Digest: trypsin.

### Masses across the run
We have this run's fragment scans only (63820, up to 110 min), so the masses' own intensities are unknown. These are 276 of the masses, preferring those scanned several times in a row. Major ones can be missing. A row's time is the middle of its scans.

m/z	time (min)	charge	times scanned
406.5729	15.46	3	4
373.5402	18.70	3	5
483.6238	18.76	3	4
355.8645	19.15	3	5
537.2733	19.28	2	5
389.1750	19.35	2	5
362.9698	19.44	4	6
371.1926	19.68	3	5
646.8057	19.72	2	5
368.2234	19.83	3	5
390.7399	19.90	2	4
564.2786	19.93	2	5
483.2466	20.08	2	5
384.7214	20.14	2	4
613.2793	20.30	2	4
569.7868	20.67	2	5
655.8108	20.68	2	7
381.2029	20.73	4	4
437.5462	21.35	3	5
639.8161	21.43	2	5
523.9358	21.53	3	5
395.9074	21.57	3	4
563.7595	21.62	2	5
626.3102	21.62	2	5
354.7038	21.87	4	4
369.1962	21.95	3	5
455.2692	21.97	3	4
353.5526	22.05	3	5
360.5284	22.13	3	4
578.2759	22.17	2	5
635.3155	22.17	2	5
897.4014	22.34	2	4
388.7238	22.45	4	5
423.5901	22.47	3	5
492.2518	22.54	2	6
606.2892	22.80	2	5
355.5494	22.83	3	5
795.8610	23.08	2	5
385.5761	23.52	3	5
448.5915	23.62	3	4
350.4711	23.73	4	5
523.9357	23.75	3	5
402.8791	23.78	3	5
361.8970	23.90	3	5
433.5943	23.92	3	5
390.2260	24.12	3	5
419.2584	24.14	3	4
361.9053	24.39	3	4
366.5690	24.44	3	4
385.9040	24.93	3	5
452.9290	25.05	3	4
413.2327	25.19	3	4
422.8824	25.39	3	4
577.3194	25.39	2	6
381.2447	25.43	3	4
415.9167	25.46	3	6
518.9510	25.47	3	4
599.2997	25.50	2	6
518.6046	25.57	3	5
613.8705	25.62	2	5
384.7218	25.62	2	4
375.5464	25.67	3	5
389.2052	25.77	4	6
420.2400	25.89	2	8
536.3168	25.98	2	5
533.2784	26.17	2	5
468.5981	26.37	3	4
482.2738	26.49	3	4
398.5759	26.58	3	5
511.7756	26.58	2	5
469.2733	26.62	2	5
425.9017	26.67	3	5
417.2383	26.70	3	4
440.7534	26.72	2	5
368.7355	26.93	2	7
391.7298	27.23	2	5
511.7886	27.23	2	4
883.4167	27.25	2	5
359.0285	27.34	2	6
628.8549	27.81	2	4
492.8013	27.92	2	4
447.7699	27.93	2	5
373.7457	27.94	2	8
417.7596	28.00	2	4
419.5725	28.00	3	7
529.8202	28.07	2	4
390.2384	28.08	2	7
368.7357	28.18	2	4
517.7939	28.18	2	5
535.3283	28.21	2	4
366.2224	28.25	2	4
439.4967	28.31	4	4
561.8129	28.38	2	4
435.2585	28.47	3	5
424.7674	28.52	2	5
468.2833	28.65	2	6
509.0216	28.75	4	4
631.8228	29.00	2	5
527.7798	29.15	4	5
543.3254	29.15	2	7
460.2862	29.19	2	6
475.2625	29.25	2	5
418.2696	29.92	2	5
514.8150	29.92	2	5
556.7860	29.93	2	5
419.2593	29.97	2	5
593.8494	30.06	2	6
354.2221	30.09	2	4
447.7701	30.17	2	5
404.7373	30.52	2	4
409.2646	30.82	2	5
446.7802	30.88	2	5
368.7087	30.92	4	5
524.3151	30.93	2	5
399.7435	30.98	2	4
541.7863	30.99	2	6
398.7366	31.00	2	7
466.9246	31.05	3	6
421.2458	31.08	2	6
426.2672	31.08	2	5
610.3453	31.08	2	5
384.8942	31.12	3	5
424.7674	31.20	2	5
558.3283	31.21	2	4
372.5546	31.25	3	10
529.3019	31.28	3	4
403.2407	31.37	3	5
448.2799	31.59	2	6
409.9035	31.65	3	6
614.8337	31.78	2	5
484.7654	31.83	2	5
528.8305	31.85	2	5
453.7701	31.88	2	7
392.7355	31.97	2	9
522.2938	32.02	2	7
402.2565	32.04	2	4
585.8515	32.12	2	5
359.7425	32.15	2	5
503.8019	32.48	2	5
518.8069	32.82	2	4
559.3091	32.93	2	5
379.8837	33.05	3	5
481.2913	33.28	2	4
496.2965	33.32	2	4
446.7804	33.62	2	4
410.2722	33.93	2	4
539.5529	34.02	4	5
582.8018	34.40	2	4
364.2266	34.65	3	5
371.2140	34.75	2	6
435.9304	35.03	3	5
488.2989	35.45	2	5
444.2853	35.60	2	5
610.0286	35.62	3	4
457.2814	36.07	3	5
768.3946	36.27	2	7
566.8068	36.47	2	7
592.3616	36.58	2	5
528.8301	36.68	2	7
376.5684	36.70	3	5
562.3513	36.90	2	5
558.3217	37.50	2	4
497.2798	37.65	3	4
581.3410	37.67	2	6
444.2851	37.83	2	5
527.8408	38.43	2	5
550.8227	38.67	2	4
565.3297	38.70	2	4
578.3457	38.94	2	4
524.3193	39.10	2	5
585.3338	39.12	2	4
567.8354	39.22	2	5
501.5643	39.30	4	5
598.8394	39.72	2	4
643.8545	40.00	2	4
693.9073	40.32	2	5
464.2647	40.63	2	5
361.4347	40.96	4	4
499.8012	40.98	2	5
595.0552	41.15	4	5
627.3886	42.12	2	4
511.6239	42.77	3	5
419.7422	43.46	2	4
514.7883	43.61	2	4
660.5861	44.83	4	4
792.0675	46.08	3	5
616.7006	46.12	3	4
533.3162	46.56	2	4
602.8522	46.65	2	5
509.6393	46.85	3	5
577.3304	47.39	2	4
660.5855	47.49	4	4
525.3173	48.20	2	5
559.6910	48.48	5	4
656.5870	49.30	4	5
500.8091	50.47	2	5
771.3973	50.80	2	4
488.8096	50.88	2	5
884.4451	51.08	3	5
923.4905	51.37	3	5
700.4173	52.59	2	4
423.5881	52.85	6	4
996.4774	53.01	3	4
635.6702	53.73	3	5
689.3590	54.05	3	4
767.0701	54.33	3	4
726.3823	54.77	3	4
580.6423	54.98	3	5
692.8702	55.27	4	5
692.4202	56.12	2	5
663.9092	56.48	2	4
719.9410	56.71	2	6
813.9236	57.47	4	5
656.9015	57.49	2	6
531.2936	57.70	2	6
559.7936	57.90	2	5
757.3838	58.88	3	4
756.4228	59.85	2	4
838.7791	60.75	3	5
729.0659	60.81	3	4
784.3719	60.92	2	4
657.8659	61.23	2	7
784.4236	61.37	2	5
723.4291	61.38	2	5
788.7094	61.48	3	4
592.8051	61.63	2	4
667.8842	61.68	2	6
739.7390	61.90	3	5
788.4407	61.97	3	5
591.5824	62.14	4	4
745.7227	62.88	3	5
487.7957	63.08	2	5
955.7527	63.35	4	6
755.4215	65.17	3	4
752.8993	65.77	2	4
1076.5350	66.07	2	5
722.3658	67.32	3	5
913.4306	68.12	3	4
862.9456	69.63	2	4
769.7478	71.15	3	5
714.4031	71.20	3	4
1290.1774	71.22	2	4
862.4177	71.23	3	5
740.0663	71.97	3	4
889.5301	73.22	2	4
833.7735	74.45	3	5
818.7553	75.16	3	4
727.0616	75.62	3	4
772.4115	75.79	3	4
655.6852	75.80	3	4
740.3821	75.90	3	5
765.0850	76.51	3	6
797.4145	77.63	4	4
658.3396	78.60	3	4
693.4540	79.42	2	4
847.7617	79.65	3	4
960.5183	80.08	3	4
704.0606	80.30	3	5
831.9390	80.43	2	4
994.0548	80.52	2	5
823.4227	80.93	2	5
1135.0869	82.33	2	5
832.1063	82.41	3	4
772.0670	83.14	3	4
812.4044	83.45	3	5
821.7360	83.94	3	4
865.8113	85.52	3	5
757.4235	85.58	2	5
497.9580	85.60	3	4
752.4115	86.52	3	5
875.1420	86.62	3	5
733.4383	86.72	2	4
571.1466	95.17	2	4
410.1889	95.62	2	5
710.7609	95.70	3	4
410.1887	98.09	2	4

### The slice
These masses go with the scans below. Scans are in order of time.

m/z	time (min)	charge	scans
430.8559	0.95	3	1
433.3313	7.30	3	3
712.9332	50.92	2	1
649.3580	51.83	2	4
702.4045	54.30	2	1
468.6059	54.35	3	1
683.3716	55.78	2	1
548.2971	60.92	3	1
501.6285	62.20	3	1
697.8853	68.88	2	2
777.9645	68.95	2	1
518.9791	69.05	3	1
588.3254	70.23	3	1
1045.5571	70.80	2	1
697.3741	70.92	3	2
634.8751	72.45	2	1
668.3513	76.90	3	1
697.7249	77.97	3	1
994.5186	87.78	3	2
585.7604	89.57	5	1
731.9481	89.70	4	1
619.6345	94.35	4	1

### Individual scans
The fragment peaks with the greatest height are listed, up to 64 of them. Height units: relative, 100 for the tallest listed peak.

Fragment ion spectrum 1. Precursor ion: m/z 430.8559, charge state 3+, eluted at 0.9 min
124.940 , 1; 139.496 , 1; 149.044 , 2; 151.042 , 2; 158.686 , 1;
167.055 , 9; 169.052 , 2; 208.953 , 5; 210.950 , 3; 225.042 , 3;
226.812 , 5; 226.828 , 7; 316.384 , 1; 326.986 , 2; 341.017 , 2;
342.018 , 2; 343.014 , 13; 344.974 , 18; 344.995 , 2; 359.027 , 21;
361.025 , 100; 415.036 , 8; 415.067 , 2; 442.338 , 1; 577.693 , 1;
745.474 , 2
Fragment ions: no ion series assigned
Candidate sequences: not identified

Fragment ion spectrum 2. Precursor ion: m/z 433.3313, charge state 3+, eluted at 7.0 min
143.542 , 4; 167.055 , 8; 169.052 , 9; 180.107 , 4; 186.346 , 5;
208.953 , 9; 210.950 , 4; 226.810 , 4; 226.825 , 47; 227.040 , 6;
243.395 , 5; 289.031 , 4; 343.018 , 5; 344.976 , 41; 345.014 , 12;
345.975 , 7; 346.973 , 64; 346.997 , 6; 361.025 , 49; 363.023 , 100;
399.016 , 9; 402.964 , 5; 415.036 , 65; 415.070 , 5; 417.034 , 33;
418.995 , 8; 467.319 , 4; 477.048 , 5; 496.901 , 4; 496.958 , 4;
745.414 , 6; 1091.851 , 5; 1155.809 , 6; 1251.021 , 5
Fragment ions: no ion series assigned
Candidate sequences: unknown

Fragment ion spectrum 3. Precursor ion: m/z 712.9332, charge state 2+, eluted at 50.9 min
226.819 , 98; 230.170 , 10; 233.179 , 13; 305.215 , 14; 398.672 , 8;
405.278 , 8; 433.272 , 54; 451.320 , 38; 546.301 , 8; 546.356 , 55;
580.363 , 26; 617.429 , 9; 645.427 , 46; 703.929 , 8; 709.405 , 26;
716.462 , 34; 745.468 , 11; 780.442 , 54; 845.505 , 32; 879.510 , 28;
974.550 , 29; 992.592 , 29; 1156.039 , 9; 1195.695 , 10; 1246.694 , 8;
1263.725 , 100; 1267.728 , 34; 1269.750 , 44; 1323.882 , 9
Fragment ions:
451.320	y1
580.363	y2
709.405	y3
780.442	y4
879.510	y5
992.592	y6
433.272	b1
546.356	b2
645.427	b3
716.462	b4
845.505	b5
974.550	b6
405.278	a1
617.429	a3
703.929	parent-H2O 2+
305.215	whole tag
Candidate sequences:
- [+304.2071]-QLVAEEK[+304.2071] (very high)

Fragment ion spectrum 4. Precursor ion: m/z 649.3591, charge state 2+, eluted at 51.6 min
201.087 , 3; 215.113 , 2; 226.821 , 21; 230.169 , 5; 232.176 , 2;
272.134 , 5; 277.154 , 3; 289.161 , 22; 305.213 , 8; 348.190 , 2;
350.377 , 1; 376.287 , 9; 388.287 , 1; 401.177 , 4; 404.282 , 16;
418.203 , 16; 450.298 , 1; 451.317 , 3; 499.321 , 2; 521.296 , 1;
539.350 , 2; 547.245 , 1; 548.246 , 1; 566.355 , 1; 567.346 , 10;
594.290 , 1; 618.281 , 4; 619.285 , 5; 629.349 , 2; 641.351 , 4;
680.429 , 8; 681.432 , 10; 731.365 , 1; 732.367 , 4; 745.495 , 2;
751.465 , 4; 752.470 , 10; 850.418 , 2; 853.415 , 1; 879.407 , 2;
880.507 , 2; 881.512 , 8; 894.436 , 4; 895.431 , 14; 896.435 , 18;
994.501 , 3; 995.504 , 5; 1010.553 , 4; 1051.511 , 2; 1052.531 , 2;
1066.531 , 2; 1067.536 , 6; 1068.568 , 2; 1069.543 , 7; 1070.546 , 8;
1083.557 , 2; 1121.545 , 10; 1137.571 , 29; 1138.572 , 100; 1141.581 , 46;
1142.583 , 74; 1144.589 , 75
Fragment ions:
289.161	y3
418.203	y4
547.245	y5
618.281	y6
731.365	y7
894.436	y8
404.282	b1
567.346	b2
680.429	b3
751.465	b4
880.507	b5
215.113	y2-NH3
272.134	y3-NH3
401.177	y4-NH3
376.287	a1
539.350	a2
305.213	whole tag
Candidate sequences:
- [+304.2071]-VYLAEEGGR (very high)

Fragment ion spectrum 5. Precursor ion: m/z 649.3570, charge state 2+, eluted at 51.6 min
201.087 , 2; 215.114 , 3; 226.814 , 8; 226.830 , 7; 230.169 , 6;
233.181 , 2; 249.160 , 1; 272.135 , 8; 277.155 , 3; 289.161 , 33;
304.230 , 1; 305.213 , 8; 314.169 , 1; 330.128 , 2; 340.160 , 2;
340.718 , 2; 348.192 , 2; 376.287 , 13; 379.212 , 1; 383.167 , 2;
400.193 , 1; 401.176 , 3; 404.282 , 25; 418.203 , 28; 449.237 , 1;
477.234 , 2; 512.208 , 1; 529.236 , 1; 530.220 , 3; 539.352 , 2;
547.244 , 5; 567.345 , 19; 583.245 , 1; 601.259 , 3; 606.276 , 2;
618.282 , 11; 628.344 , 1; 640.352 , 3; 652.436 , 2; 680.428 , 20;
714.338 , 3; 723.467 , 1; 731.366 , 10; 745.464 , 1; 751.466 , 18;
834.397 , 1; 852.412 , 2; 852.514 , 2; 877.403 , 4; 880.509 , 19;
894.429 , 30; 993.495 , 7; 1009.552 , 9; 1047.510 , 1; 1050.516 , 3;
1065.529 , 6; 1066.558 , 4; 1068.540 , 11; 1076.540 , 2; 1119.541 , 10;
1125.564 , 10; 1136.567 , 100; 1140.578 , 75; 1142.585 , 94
Same precursor as scan 4 and at about the same time. The peaks in common include scan 4's b4, b5, y3, y4, y5, y6, y7 and y8.
Fragment ions:
289.161	y3
418.203	y4
547.244	y5
618.282	y6
731.366	y7
894.429	y8
404.282	b1
567.345	b2
680.428	b3
751.466	b4
880.509	b5
1009.552	b6
215.114	y2-NH3
272.135	y3-NH3
400.193	y4-H2O
401.176	y4-NH3
529.236	y5-H2O
530.220	y5-NH3
601.259	y6-NH3
714.338	y7-NH3
877.403	y8-NH3
376.287	a1
539.352	a2
652.436	a3
723.467	a4
852.514	a5
640.352	parent-H2O 2+
201.087	int. AE
249.160	int. YL-CO
277.155	int. YL
314.169	int. LAE
330.128	int. AEE
348.192	int. YLA
477.234	int. YLAE
305.213	whole tag
Candidate sequences:
- [+304.2071]-VYLAEEGGR (very high)

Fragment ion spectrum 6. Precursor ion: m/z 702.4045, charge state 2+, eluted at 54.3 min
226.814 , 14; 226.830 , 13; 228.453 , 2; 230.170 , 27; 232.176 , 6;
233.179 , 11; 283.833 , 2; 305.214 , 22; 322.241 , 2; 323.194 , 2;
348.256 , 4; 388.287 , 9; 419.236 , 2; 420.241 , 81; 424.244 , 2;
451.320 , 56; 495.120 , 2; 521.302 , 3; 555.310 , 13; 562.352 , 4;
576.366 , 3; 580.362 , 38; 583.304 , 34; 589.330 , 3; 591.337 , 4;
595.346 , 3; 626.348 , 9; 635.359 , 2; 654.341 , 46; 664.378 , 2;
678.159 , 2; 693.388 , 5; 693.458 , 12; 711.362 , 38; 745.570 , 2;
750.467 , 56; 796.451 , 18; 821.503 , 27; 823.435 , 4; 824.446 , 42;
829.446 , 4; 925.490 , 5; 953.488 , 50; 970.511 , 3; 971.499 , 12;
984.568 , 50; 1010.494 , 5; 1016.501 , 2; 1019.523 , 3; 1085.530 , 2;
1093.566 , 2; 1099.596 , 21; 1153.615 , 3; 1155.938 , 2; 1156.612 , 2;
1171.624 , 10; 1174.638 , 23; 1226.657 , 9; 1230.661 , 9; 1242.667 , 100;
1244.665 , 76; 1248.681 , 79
Fragment ions:
451.320	y1
580.362	y2
750.467	y4
821.503	y5
984.568	y6
420.241	b1
583.304	b2
654.341	b3
711.362	b4
824.446	b5
953.488	b6
562.352	y2-H2O
555.310	a2
626.348	a3
796.451	a5
925.490	a6
305.214	whole tag
Candidate sequences:
- [+304.2071]-DYAGLEK[+304.2071] (very high)

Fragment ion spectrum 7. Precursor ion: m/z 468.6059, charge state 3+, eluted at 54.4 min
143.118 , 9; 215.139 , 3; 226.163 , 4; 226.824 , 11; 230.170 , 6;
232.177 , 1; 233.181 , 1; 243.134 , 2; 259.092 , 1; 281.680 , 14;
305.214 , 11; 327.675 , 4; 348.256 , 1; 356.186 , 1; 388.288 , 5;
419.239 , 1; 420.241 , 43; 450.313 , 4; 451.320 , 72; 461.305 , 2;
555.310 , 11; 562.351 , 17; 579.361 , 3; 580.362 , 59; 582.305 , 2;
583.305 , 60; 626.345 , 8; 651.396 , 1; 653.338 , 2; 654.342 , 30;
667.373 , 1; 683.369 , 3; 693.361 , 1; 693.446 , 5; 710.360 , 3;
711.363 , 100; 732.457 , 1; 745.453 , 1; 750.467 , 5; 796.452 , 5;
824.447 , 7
The same neutral mass as scan 6, at another charge and at about the same time. The peaks in common include that scan's b1, b2, b3, b4, b5, y1, y2 and y4.
Fragment ions:
451.320	y1
226.163	y1 2+
580.362	y2
693.446	y3
750.467	y4
420.241	b1
583.305	b2
654.342	b3
711.363	b4
824.447	b5
562.351	y2-H2O
281.680	y2-H2O 2+
732.457	y4-H2O
555.310	a2
626.345	a3
683.369	a4
796.452	a5
215.139	int. LE-CO
243.134	int. LE
305.214	whole tag
Candidate sequences:
- [+304.2071]-DYAGLEK[+304.2071] (very high)

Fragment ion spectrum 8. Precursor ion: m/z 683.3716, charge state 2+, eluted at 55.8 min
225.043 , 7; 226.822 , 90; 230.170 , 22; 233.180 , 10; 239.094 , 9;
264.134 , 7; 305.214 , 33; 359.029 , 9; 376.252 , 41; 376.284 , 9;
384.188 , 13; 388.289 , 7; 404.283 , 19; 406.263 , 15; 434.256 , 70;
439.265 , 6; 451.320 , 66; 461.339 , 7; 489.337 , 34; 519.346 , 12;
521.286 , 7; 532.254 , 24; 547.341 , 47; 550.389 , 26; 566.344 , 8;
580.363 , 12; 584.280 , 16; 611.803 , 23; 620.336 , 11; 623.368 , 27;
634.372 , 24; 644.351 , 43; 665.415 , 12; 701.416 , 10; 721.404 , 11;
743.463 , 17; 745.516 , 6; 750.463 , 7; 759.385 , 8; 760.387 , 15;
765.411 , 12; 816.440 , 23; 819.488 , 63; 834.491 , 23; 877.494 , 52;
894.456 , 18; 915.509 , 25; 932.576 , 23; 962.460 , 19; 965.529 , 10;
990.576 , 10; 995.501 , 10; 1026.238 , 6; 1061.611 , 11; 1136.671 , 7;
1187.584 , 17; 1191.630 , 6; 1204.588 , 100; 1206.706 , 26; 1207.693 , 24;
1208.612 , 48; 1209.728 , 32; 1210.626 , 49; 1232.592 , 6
Fragment ions:
532.254	y4
962.460	y8
404.283	b1
834.491	b5
965.529	b6
1191.630	b8
384.188	y3-NH3
376.284	a1
305.214	whole tag
Candidate sequences:
- [+304.2071]-VLSTEMPER (high)

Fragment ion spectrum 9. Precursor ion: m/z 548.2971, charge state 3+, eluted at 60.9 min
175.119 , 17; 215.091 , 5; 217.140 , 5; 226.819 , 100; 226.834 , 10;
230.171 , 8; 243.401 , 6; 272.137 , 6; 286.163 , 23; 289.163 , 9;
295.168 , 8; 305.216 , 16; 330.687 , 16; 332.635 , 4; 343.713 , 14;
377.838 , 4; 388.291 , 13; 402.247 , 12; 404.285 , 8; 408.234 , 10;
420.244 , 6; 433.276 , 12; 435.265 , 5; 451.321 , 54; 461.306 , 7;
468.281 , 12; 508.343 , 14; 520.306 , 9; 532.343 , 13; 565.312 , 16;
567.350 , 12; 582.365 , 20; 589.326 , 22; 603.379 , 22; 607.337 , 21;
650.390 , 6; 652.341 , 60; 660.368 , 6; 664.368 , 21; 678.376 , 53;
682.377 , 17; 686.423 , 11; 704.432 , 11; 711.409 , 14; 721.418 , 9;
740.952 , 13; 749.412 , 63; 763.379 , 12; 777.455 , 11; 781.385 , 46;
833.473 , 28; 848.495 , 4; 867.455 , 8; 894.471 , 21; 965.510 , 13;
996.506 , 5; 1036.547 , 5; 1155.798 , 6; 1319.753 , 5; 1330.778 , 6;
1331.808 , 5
Fragment ions:
175.119	y1
289.163	y2
402.247	y3
565.312	y4
652.341	y5
781.385	y6
894.471	y7
965.510	y8
1036.547	y9
433.276	b1
520.306	b2
607.337	b3
678.376	b4
749.412	b5
272.137	y2-NH3
763.379	y6-H2O
589.326	b3-H2O
660.368	b4-H2O
721.418	a5
305.216	whole tag
Candidate sequences:
- [+304.2071]-QSSAALESYLNR (very high)

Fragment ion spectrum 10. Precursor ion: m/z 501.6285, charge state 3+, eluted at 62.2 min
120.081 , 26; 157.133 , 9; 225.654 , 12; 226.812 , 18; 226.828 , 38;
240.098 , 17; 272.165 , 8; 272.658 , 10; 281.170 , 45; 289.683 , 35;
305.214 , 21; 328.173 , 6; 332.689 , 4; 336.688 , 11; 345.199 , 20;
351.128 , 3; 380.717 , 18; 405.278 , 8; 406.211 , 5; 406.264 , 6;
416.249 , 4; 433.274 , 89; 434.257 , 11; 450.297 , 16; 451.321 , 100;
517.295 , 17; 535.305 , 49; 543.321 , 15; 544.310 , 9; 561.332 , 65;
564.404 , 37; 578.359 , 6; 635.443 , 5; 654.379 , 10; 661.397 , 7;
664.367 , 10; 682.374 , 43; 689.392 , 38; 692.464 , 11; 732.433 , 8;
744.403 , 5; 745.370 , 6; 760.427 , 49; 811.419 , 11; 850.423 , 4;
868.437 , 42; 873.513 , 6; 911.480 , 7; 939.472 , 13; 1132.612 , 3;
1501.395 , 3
Fragment ions:
451.321	y1
564.404	y2
635.443	y3
692.464	y4
434.257	b1
535.305	b2
682.374	b3
811.419	b4
868.437	b5
939.472	b6
517.295	b2-H2O
664.367	b3-H2O
850.423	b5-H2O
406.264	a1
654.379	a3
911.480	a6
120.081	immonium F
305.214	whole tag
Candidate sequences:
- [+304.2071]-ETFEGALK[+304.2071] (very high)

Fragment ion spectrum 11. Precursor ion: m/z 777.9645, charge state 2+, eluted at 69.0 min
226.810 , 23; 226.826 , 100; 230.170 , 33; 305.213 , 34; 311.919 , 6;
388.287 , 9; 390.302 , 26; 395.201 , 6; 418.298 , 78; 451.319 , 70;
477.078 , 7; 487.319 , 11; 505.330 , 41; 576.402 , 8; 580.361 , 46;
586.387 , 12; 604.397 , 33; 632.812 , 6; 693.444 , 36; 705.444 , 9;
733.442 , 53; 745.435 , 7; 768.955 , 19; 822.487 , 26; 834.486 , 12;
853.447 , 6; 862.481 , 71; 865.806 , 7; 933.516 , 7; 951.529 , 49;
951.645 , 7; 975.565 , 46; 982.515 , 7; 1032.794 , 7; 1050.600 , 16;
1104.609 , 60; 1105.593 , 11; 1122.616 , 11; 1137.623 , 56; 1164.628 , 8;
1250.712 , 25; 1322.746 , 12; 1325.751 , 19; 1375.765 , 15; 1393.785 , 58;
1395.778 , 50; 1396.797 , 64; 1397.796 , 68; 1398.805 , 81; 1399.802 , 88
Fragment ions:
451.319	y1
580.361	y2
693.444	y3
822.487	y4
951.529	y5
1050.600	y6
1137.623	y7
418.298	b1
505.330	b2
604.397	b3
733.442	b4
862.481	b5
975.565	b6
1104.609	b7
933.516	y5-H2O
487.319	b2-H2O
586.387	b3-H2O
390.302	a1
576.402	a3
705.444	a4
834.486	a5
768.955	parent-H2O 2+
305.213	whole tag
Candidate sequences:
- [+304.2071]-LSVEELEK[+304.2071] (very high)

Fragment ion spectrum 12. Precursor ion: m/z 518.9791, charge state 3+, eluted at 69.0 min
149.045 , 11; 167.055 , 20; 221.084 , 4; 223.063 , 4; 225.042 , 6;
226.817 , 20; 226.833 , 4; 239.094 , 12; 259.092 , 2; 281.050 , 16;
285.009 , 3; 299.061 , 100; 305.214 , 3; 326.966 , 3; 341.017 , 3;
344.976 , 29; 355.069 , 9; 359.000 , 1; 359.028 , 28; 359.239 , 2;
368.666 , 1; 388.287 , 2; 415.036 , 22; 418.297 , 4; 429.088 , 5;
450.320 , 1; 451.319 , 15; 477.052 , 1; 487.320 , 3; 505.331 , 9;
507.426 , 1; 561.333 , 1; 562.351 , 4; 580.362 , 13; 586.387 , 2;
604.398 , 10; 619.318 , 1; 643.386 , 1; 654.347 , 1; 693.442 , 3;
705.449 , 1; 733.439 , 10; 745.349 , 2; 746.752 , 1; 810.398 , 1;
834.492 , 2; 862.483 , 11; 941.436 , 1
The same neutral mass as scan 11, at another charge and at about the same time. Shared peaks include that scan's b1, b2, b3, b4, b5, y1, y2 and y3.
Fragment ions:
451.319	y1
580.362	y2
693.442	y3
418.297	b1
505.331	b2
604.398	b3
733.439	b4
862.483	b5
562.351	y2-H2O
487.320	b2-H2O
586.387	b3-H2O
705.449	a4
834.492	a5
305.214	whole tag
Candidate sequences:
- [+304.2071]-LSVEELEK[+304.2071] (very high)

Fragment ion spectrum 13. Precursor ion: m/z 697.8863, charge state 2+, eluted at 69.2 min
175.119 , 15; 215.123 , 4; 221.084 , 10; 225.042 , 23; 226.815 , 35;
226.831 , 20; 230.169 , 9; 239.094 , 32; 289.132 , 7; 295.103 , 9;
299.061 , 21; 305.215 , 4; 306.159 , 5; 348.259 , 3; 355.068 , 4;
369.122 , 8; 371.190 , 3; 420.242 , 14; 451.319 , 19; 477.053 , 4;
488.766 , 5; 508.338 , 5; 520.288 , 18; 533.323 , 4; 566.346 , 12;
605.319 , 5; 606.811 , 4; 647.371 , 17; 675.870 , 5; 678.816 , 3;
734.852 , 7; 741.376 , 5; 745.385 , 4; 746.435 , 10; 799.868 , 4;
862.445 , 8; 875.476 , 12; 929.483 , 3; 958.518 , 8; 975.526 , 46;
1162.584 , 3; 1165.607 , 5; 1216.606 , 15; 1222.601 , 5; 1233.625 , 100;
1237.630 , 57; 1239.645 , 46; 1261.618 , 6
Fragment ions:
175.119	y1
306.159	y2
520.288	y4
862.445	y7
975.526	y8
420.242	b1
533.323	b2
647.371	b3
746.435	b4
875.476	b5
289.132	y2-NH3
958.518	b6-H2O
305.215	whole tag
Candidate sequences:
- [+304.2071]-DINVETIMR (very high)

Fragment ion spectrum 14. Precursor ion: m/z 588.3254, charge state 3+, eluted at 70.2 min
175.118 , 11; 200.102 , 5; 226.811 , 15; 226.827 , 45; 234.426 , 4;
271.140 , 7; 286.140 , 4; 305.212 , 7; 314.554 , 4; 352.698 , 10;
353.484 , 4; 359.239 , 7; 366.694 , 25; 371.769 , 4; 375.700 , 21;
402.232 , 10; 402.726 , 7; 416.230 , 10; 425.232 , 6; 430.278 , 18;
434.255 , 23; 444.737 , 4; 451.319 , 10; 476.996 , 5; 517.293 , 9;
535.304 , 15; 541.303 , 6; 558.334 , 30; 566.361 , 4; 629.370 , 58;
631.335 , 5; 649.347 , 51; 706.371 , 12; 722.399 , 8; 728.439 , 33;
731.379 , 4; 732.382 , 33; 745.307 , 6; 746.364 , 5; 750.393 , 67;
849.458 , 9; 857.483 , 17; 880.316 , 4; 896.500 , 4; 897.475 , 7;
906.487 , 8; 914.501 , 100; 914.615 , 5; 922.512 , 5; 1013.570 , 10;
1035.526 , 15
Fragment ions:
175.118	y1
359.239	y3
430.278	y4
558.334	y5
629.370	y6
728.439	y7
857.483	y8
914.501	y9
1013.570	y10
434.255	b1
535.304	b2
649.347	b3
750.393	b4
849.458	b5
906.487	b6
1035.526	b7
541.303	y5-NH3
896.500	y9-H2O
897.475	y9-NH3
517.293	b2-H2O
631.335	b3-H2O
732.382	b4-H2O
722.399	a4
200.102	int. AQ
271.140	int. AQA
286.140	int. VGE
305.212	whole tag
Candidate sequences:
- [+304.2071]-ETNTVGEVAQALAR (very high)

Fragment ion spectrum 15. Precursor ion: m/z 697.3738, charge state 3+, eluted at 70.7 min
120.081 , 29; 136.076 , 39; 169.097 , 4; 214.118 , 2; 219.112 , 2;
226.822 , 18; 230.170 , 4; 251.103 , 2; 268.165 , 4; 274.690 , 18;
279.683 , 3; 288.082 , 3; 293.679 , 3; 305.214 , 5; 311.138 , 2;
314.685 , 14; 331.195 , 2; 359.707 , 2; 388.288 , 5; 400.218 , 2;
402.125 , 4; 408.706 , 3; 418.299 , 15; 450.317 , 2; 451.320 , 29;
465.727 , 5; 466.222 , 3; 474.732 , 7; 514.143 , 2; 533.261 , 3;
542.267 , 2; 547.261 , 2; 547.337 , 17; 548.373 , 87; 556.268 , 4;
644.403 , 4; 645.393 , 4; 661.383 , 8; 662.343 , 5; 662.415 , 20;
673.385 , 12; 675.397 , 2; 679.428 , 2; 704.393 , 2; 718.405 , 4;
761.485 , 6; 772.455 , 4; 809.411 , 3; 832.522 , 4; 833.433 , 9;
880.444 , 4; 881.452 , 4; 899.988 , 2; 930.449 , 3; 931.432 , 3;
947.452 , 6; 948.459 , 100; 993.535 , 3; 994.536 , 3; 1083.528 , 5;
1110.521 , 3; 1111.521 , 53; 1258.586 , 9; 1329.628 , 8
Fragment ions:
451.320	y1
548.373	y2
274.690	y2 2+
662.415	y3
761.485	y4
832.522	y5
418.299	b1
547.337	b2
661.383	b3
718.405	b4
833.433	b5
948.459	b6
1111.521	b7
1258.586	b8
1329.628	b9
644.403	y3-H2O
645.393	y3-NH3
930.449	b6-H2O
931.432	b6-NH3
1083.528	a7
214.118	int. VN
219.112	int. FA
288.082	int. GDD
311.138	int. YF
402.125	int. NGDD
120.081	immonium F
136.076	immonium Y
305.214	whole tag
Candidate sequences:
- [+304.2071]-LENGDDYFAVNPK[+304.2071] (very high)

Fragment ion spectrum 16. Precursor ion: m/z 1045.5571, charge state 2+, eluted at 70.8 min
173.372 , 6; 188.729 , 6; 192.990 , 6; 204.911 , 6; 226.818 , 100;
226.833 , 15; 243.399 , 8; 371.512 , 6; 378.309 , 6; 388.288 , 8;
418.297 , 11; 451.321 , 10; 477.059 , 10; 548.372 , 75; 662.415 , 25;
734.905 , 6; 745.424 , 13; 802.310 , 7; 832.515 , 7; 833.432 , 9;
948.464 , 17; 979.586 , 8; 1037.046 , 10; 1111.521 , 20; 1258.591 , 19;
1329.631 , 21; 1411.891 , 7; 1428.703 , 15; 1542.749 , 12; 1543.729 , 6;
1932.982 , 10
Same neutral mass as scan 15, at another charge and at about the same time. Recurring here: scan 15's b6, b7, b8, b9, y1, y2, y3 and y5.
Fragment ions:
451.321	y1
548.372	y2
662.415	y3
832.515	y5
979.586	y6
418.297	b1
833.432	b5
948.464	b6
1111.521	b7
1258.591	b8
1329.631	b9
1428.703	b10
1542.749	b11
1037.046	parent-NH3 2+
Candidate sequences:
- [+304.2071]-LENGDDYFAVNPK[+304.2071] (very high)

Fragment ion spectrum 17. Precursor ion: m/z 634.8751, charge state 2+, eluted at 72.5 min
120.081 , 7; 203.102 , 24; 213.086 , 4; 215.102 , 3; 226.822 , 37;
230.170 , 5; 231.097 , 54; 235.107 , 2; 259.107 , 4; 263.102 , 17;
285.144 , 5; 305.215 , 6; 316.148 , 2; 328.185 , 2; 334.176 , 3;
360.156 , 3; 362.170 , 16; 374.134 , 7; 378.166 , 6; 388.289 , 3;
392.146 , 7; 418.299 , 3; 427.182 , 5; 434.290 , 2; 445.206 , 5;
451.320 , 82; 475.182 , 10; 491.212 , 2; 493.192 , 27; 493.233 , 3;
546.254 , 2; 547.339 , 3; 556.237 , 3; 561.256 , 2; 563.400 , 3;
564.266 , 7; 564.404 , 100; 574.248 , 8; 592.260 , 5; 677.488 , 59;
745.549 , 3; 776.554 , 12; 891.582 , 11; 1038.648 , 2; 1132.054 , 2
Fragment ions:
451.320	y1
564.404	y2
677.488	y3
776.554	y4
891.582	y5
1038.648	y6
231.097	b2
378.166	b3
493.192	b4
592.260	b5
434.290	y1-NH3
213.086	b2-H2O
360.156	b3-H2O
475.182	b4-H2O
574.248	b5-H2O
203.102	a2
564.266	a5
215.102	int. DV
235.107	int. FD-CO
263.102	int. FD
328.185	int. DVI
362.170	int. FDV
374.134	int. EFD-H2O
392.146	int. EFD
491.212	int. EFDV
120.081	immonium F
305.215	whole tag
Candidate sequences:
- TEFDVILK[+304.2071] (very high)

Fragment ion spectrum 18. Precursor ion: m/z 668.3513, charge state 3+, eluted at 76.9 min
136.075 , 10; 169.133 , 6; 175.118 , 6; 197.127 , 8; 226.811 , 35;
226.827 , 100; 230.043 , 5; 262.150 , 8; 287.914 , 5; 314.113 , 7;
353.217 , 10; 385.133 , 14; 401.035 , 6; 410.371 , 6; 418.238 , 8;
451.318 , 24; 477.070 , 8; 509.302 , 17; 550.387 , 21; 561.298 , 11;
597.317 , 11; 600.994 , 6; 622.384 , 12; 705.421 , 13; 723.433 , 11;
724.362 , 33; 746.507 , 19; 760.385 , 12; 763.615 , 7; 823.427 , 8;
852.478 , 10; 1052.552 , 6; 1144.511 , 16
Fragment ions:
175.118	y1
262.150	y2
561.298	y5
724.362	y6
823.427	y7
509.302	b2
622.384	b3
723.433	b4
852.478	b5
1052.552	b7
705.421	b4-H2O
136.075	immonium Y
Candidate sequences:
- [+304.2071]-GFLTEEAQVYGIESR (very high)

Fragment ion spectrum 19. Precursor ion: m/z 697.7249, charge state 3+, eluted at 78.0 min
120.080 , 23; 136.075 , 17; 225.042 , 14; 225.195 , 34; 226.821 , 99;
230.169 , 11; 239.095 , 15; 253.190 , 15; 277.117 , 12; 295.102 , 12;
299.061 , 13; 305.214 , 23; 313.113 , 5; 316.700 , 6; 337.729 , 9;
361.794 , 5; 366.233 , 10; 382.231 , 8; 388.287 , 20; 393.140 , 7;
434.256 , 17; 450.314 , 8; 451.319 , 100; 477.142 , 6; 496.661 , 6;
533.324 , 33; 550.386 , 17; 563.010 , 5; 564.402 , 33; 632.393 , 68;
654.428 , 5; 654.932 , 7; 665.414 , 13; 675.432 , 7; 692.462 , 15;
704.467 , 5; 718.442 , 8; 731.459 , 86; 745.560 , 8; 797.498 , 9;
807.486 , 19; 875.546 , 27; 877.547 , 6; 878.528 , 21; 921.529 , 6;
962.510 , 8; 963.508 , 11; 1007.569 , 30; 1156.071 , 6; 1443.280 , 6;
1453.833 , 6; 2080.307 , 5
Fragment ions:
451.319	y1
564.402	y2
692.462	y3
807.486	y4
921.529	y5
434.256	b1
533.324	b2
632.393	b3
731.459	b4
878.528	b5
1007.569	b6
675.432	y3-NH3
277.117	int. FE
393.140	int. YND
120.080	immonium F
136.075	immonium Y
305.214	whole tag
Candidate sequences:
- [+304.2071]-EVVVFEYNDQLK[+304.2071] (very high)

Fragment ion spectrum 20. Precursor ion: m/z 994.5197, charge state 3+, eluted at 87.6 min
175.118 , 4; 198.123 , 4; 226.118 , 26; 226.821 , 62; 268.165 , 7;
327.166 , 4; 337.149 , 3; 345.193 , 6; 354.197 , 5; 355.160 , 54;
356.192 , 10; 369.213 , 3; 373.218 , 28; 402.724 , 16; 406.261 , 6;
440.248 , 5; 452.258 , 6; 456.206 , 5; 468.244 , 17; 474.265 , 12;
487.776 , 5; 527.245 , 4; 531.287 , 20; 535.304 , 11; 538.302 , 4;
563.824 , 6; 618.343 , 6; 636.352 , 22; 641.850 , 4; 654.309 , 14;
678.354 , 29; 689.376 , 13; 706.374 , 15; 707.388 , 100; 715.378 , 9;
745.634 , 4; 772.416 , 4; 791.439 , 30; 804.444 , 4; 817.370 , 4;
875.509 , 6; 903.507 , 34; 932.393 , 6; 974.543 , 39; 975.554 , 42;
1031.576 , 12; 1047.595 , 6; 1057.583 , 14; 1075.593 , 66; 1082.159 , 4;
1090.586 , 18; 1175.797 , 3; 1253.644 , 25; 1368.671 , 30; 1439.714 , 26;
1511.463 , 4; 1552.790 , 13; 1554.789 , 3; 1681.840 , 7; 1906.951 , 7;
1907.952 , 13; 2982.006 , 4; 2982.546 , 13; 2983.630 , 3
Fragment ions:
175.118	y1
373.218	y3
474.265	y4
531.287	y5
678.354	y6
791.439	y7
975.554	y9
1090.586	y10
1253.644	y11
1368.671	y12
1439.714	y13
1552.790	y14
1681.840	y15
1906.951	y17
406.261	b1
535.304	b2
636.352	b3
707.388	b4
804.444	b5
903.507	b6
974.543	b7
1075.593	b8
356.192	y3-NH3
618.343	b3-H2O
689.376	b4-H2O
1057.583	b8-H2O
875.509	a6
1047.595	a8
198.123	int. PQ-CO
226.118	int. PQ
268.165	int. APV
327.166	int. TPQ
337.149	int. PQE-H2O
355.160	int. PQE
369.213	int. TAPV
456.206	int. TPQE
468.244	int. PQEL
654.309	int. PQELAD
1907.952	y17 iso1
Candidate sequences:
- [+304.2071]-TQ[+0.9840]TAPVATPQELADYDAIIFGTPTR (very high)

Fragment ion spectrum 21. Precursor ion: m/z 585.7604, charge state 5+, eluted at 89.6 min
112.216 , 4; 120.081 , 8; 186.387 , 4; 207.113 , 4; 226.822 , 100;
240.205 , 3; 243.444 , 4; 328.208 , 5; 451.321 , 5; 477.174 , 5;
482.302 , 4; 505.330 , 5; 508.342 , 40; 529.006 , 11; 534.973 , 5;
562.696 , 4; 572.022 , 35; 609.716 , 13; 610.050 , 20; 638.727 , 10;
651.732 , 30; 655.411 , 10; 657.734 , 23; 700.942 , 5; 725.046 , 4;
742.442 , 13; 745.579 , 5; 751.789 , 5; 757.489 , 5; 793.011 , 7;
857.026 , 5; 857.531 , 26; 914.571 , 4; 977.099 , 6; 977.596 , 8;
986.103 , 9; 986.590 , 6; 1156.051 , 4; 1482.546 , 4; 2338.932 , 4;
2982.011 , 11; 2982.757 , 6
Fragment ions:
451.321	y1
508.342	y2
655.411	y3
328.208	y3 2+
742.442	y4
700.942	b7 2+
757.489	b8 2+
505.330	b8 3+
793.011	b9 2+
529.006	b9 3+
857.531	b10 2+
572.022	b10 3+
609.716	b11 3+
638.727	b12 3+
986.103	b13 2+
657.734	b13 3+
977.099	b13-H2O 2+
120.081	immonium F
610.050	b11 3+ iso1
977.596	b13-H2O 2+ iso1
Candidate sequences:
- [+304.2071]-RPK[+304.2071]EPAILAEISGIVSFGK[+304.2071] (very high)

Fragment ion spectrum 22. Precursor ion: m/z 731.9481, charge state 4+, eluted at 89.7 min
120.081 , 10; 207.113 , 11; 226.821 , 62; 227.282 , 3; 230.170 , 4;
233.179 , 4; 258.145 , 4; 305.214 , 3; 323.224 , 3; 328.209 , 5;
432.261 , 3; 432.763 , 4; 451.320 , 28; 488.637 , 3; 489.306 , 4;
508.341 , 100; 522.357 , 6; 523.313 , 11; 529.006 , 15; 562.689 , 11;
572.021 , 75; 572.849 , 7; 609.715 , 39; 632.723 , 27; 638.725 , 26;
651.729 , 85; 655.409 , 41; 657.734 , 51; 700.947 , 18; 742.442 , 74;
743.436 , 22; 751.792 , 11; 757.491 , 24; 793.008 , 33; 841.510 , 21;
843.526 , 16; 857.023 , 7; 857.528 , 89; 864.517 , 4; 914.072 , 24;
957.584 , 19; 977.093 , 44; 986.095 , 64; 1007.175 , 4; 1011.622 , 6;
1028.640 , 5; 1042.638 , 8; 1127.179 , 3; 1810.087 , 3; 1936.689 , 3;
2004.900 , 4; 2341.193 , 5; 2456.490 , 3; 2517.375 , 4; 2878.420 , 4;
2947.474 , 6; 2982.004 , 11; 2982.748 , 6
Same neutral mass as scan 21, in a different charge state and at about the same time. Shared peaks include scan 21's b12 3+, b13 2+, b13 3+, y1, y2, y3, y3 2+ and y4.
Fragment ions:
451.320	y1
508.341	y2
655.409	y3
328.209	y3 2+
742.442	y4
841.510	y5
1011.622	y7
700.947	b7 2+
757.491	b8 2+
793.008	b9 2+
529.006	b9 3+
857.528	b10 2+
572.021	b10 3+
914.072	b11 2+
609.715	b11 3+
957.584	b12 2+
638.725	b12 3+
986.095	b13 2+
657.734	b13 3+
1042.638	b14 2+
977.093	b13-H2O 2+
1127.179	b16-NH3 2+
258.145	int. ISG
120.081	immonium F
305.214	whole tag
Candidate sequences:
- [+304.2071]-RPK[+304.2071]EPAILAEISGIVSFGK[+304.2071] (very high)

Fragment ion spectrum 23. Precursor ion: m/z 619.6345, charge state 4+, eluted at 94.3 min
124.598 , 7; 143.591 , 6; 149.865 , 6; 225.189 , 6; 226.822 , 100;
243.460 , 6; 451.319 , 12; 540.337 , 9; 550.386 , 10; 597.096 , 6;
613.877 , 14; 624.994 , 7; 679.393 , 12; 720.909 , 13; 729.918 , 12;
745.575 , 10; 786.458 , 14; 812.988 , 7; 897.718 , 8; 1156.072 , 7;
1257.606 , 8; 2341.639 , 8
Fragment ions:
451.319	y1
550.386	y2
540.337	b4 2+
613.877	b5 2+
679.393	b6 2+
729.918	b7 2+
786.458	b8 2+
720.909	b7-H2O 2+
Candidate sequences:
- [+304.2071]-LK[+304.2071]DNFMTLLGAIVK[+304.2071] (very high)

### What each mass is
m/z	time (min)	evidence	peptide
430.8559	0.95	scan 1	unknown
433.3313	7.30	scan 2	unknown
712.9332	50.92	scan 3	[+304.2071]-QLVAEEK[+304.2071]
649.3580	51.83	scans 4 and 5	[+304.2071]-VYLAEEGGR
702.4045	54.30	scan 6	[+304.2071]-DYAGLEK[+304.2071]
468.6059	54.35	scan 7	[+304.2071]-DYAGLEK[+304.2071]
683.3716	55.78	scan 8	[+304.2071]-VLSTEMPER
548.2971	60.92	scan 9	[+304.2071]-QSSAALESYLNR
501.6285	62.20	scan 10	[+304.2071]-ETFEGALK[+304.2071]
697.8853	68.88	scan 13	[+304.2071]-DINVETIMR
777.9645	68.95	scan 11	[+304.2071]-LSVEELEK[+304.2071]
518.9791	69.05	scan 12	[+304.2071]-LSVEELEK[+304.2071]
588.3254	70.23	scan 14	[+304.2071]-ETNTVGEVAQALAR
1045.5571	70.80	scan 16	[+304.2071]-LENGDDYFAVNPK[+304.2071]
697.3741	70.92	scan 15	[+304.2071]-LENGDDYFAVNPK[+304.2071]
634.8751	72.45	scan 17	TEFDVILK[+304.2071]
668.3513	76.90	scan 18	[+304.2071]-GFLTEEAQVYGIESR
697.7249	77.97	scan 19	[+304.2071]-EVVVFEYNDQLK[+304.2071]
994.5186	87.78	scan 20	[+304.2071]-TQ[+0.9840]TAPVATPQELADYDAIIFGTPTR
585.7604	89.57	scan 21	[+304.2071]-RPK[+304.2071]EPAILAEISGIVSFGK[+304.2071]
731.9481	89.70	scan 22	[+304.2071]-RPK[+304.2071]EPAILAEISGIVSFGK[+304.2071]
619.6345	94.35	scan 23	[+304.2071]-LK[+304.2071]DNFMTLLGAIVK[+304.2071]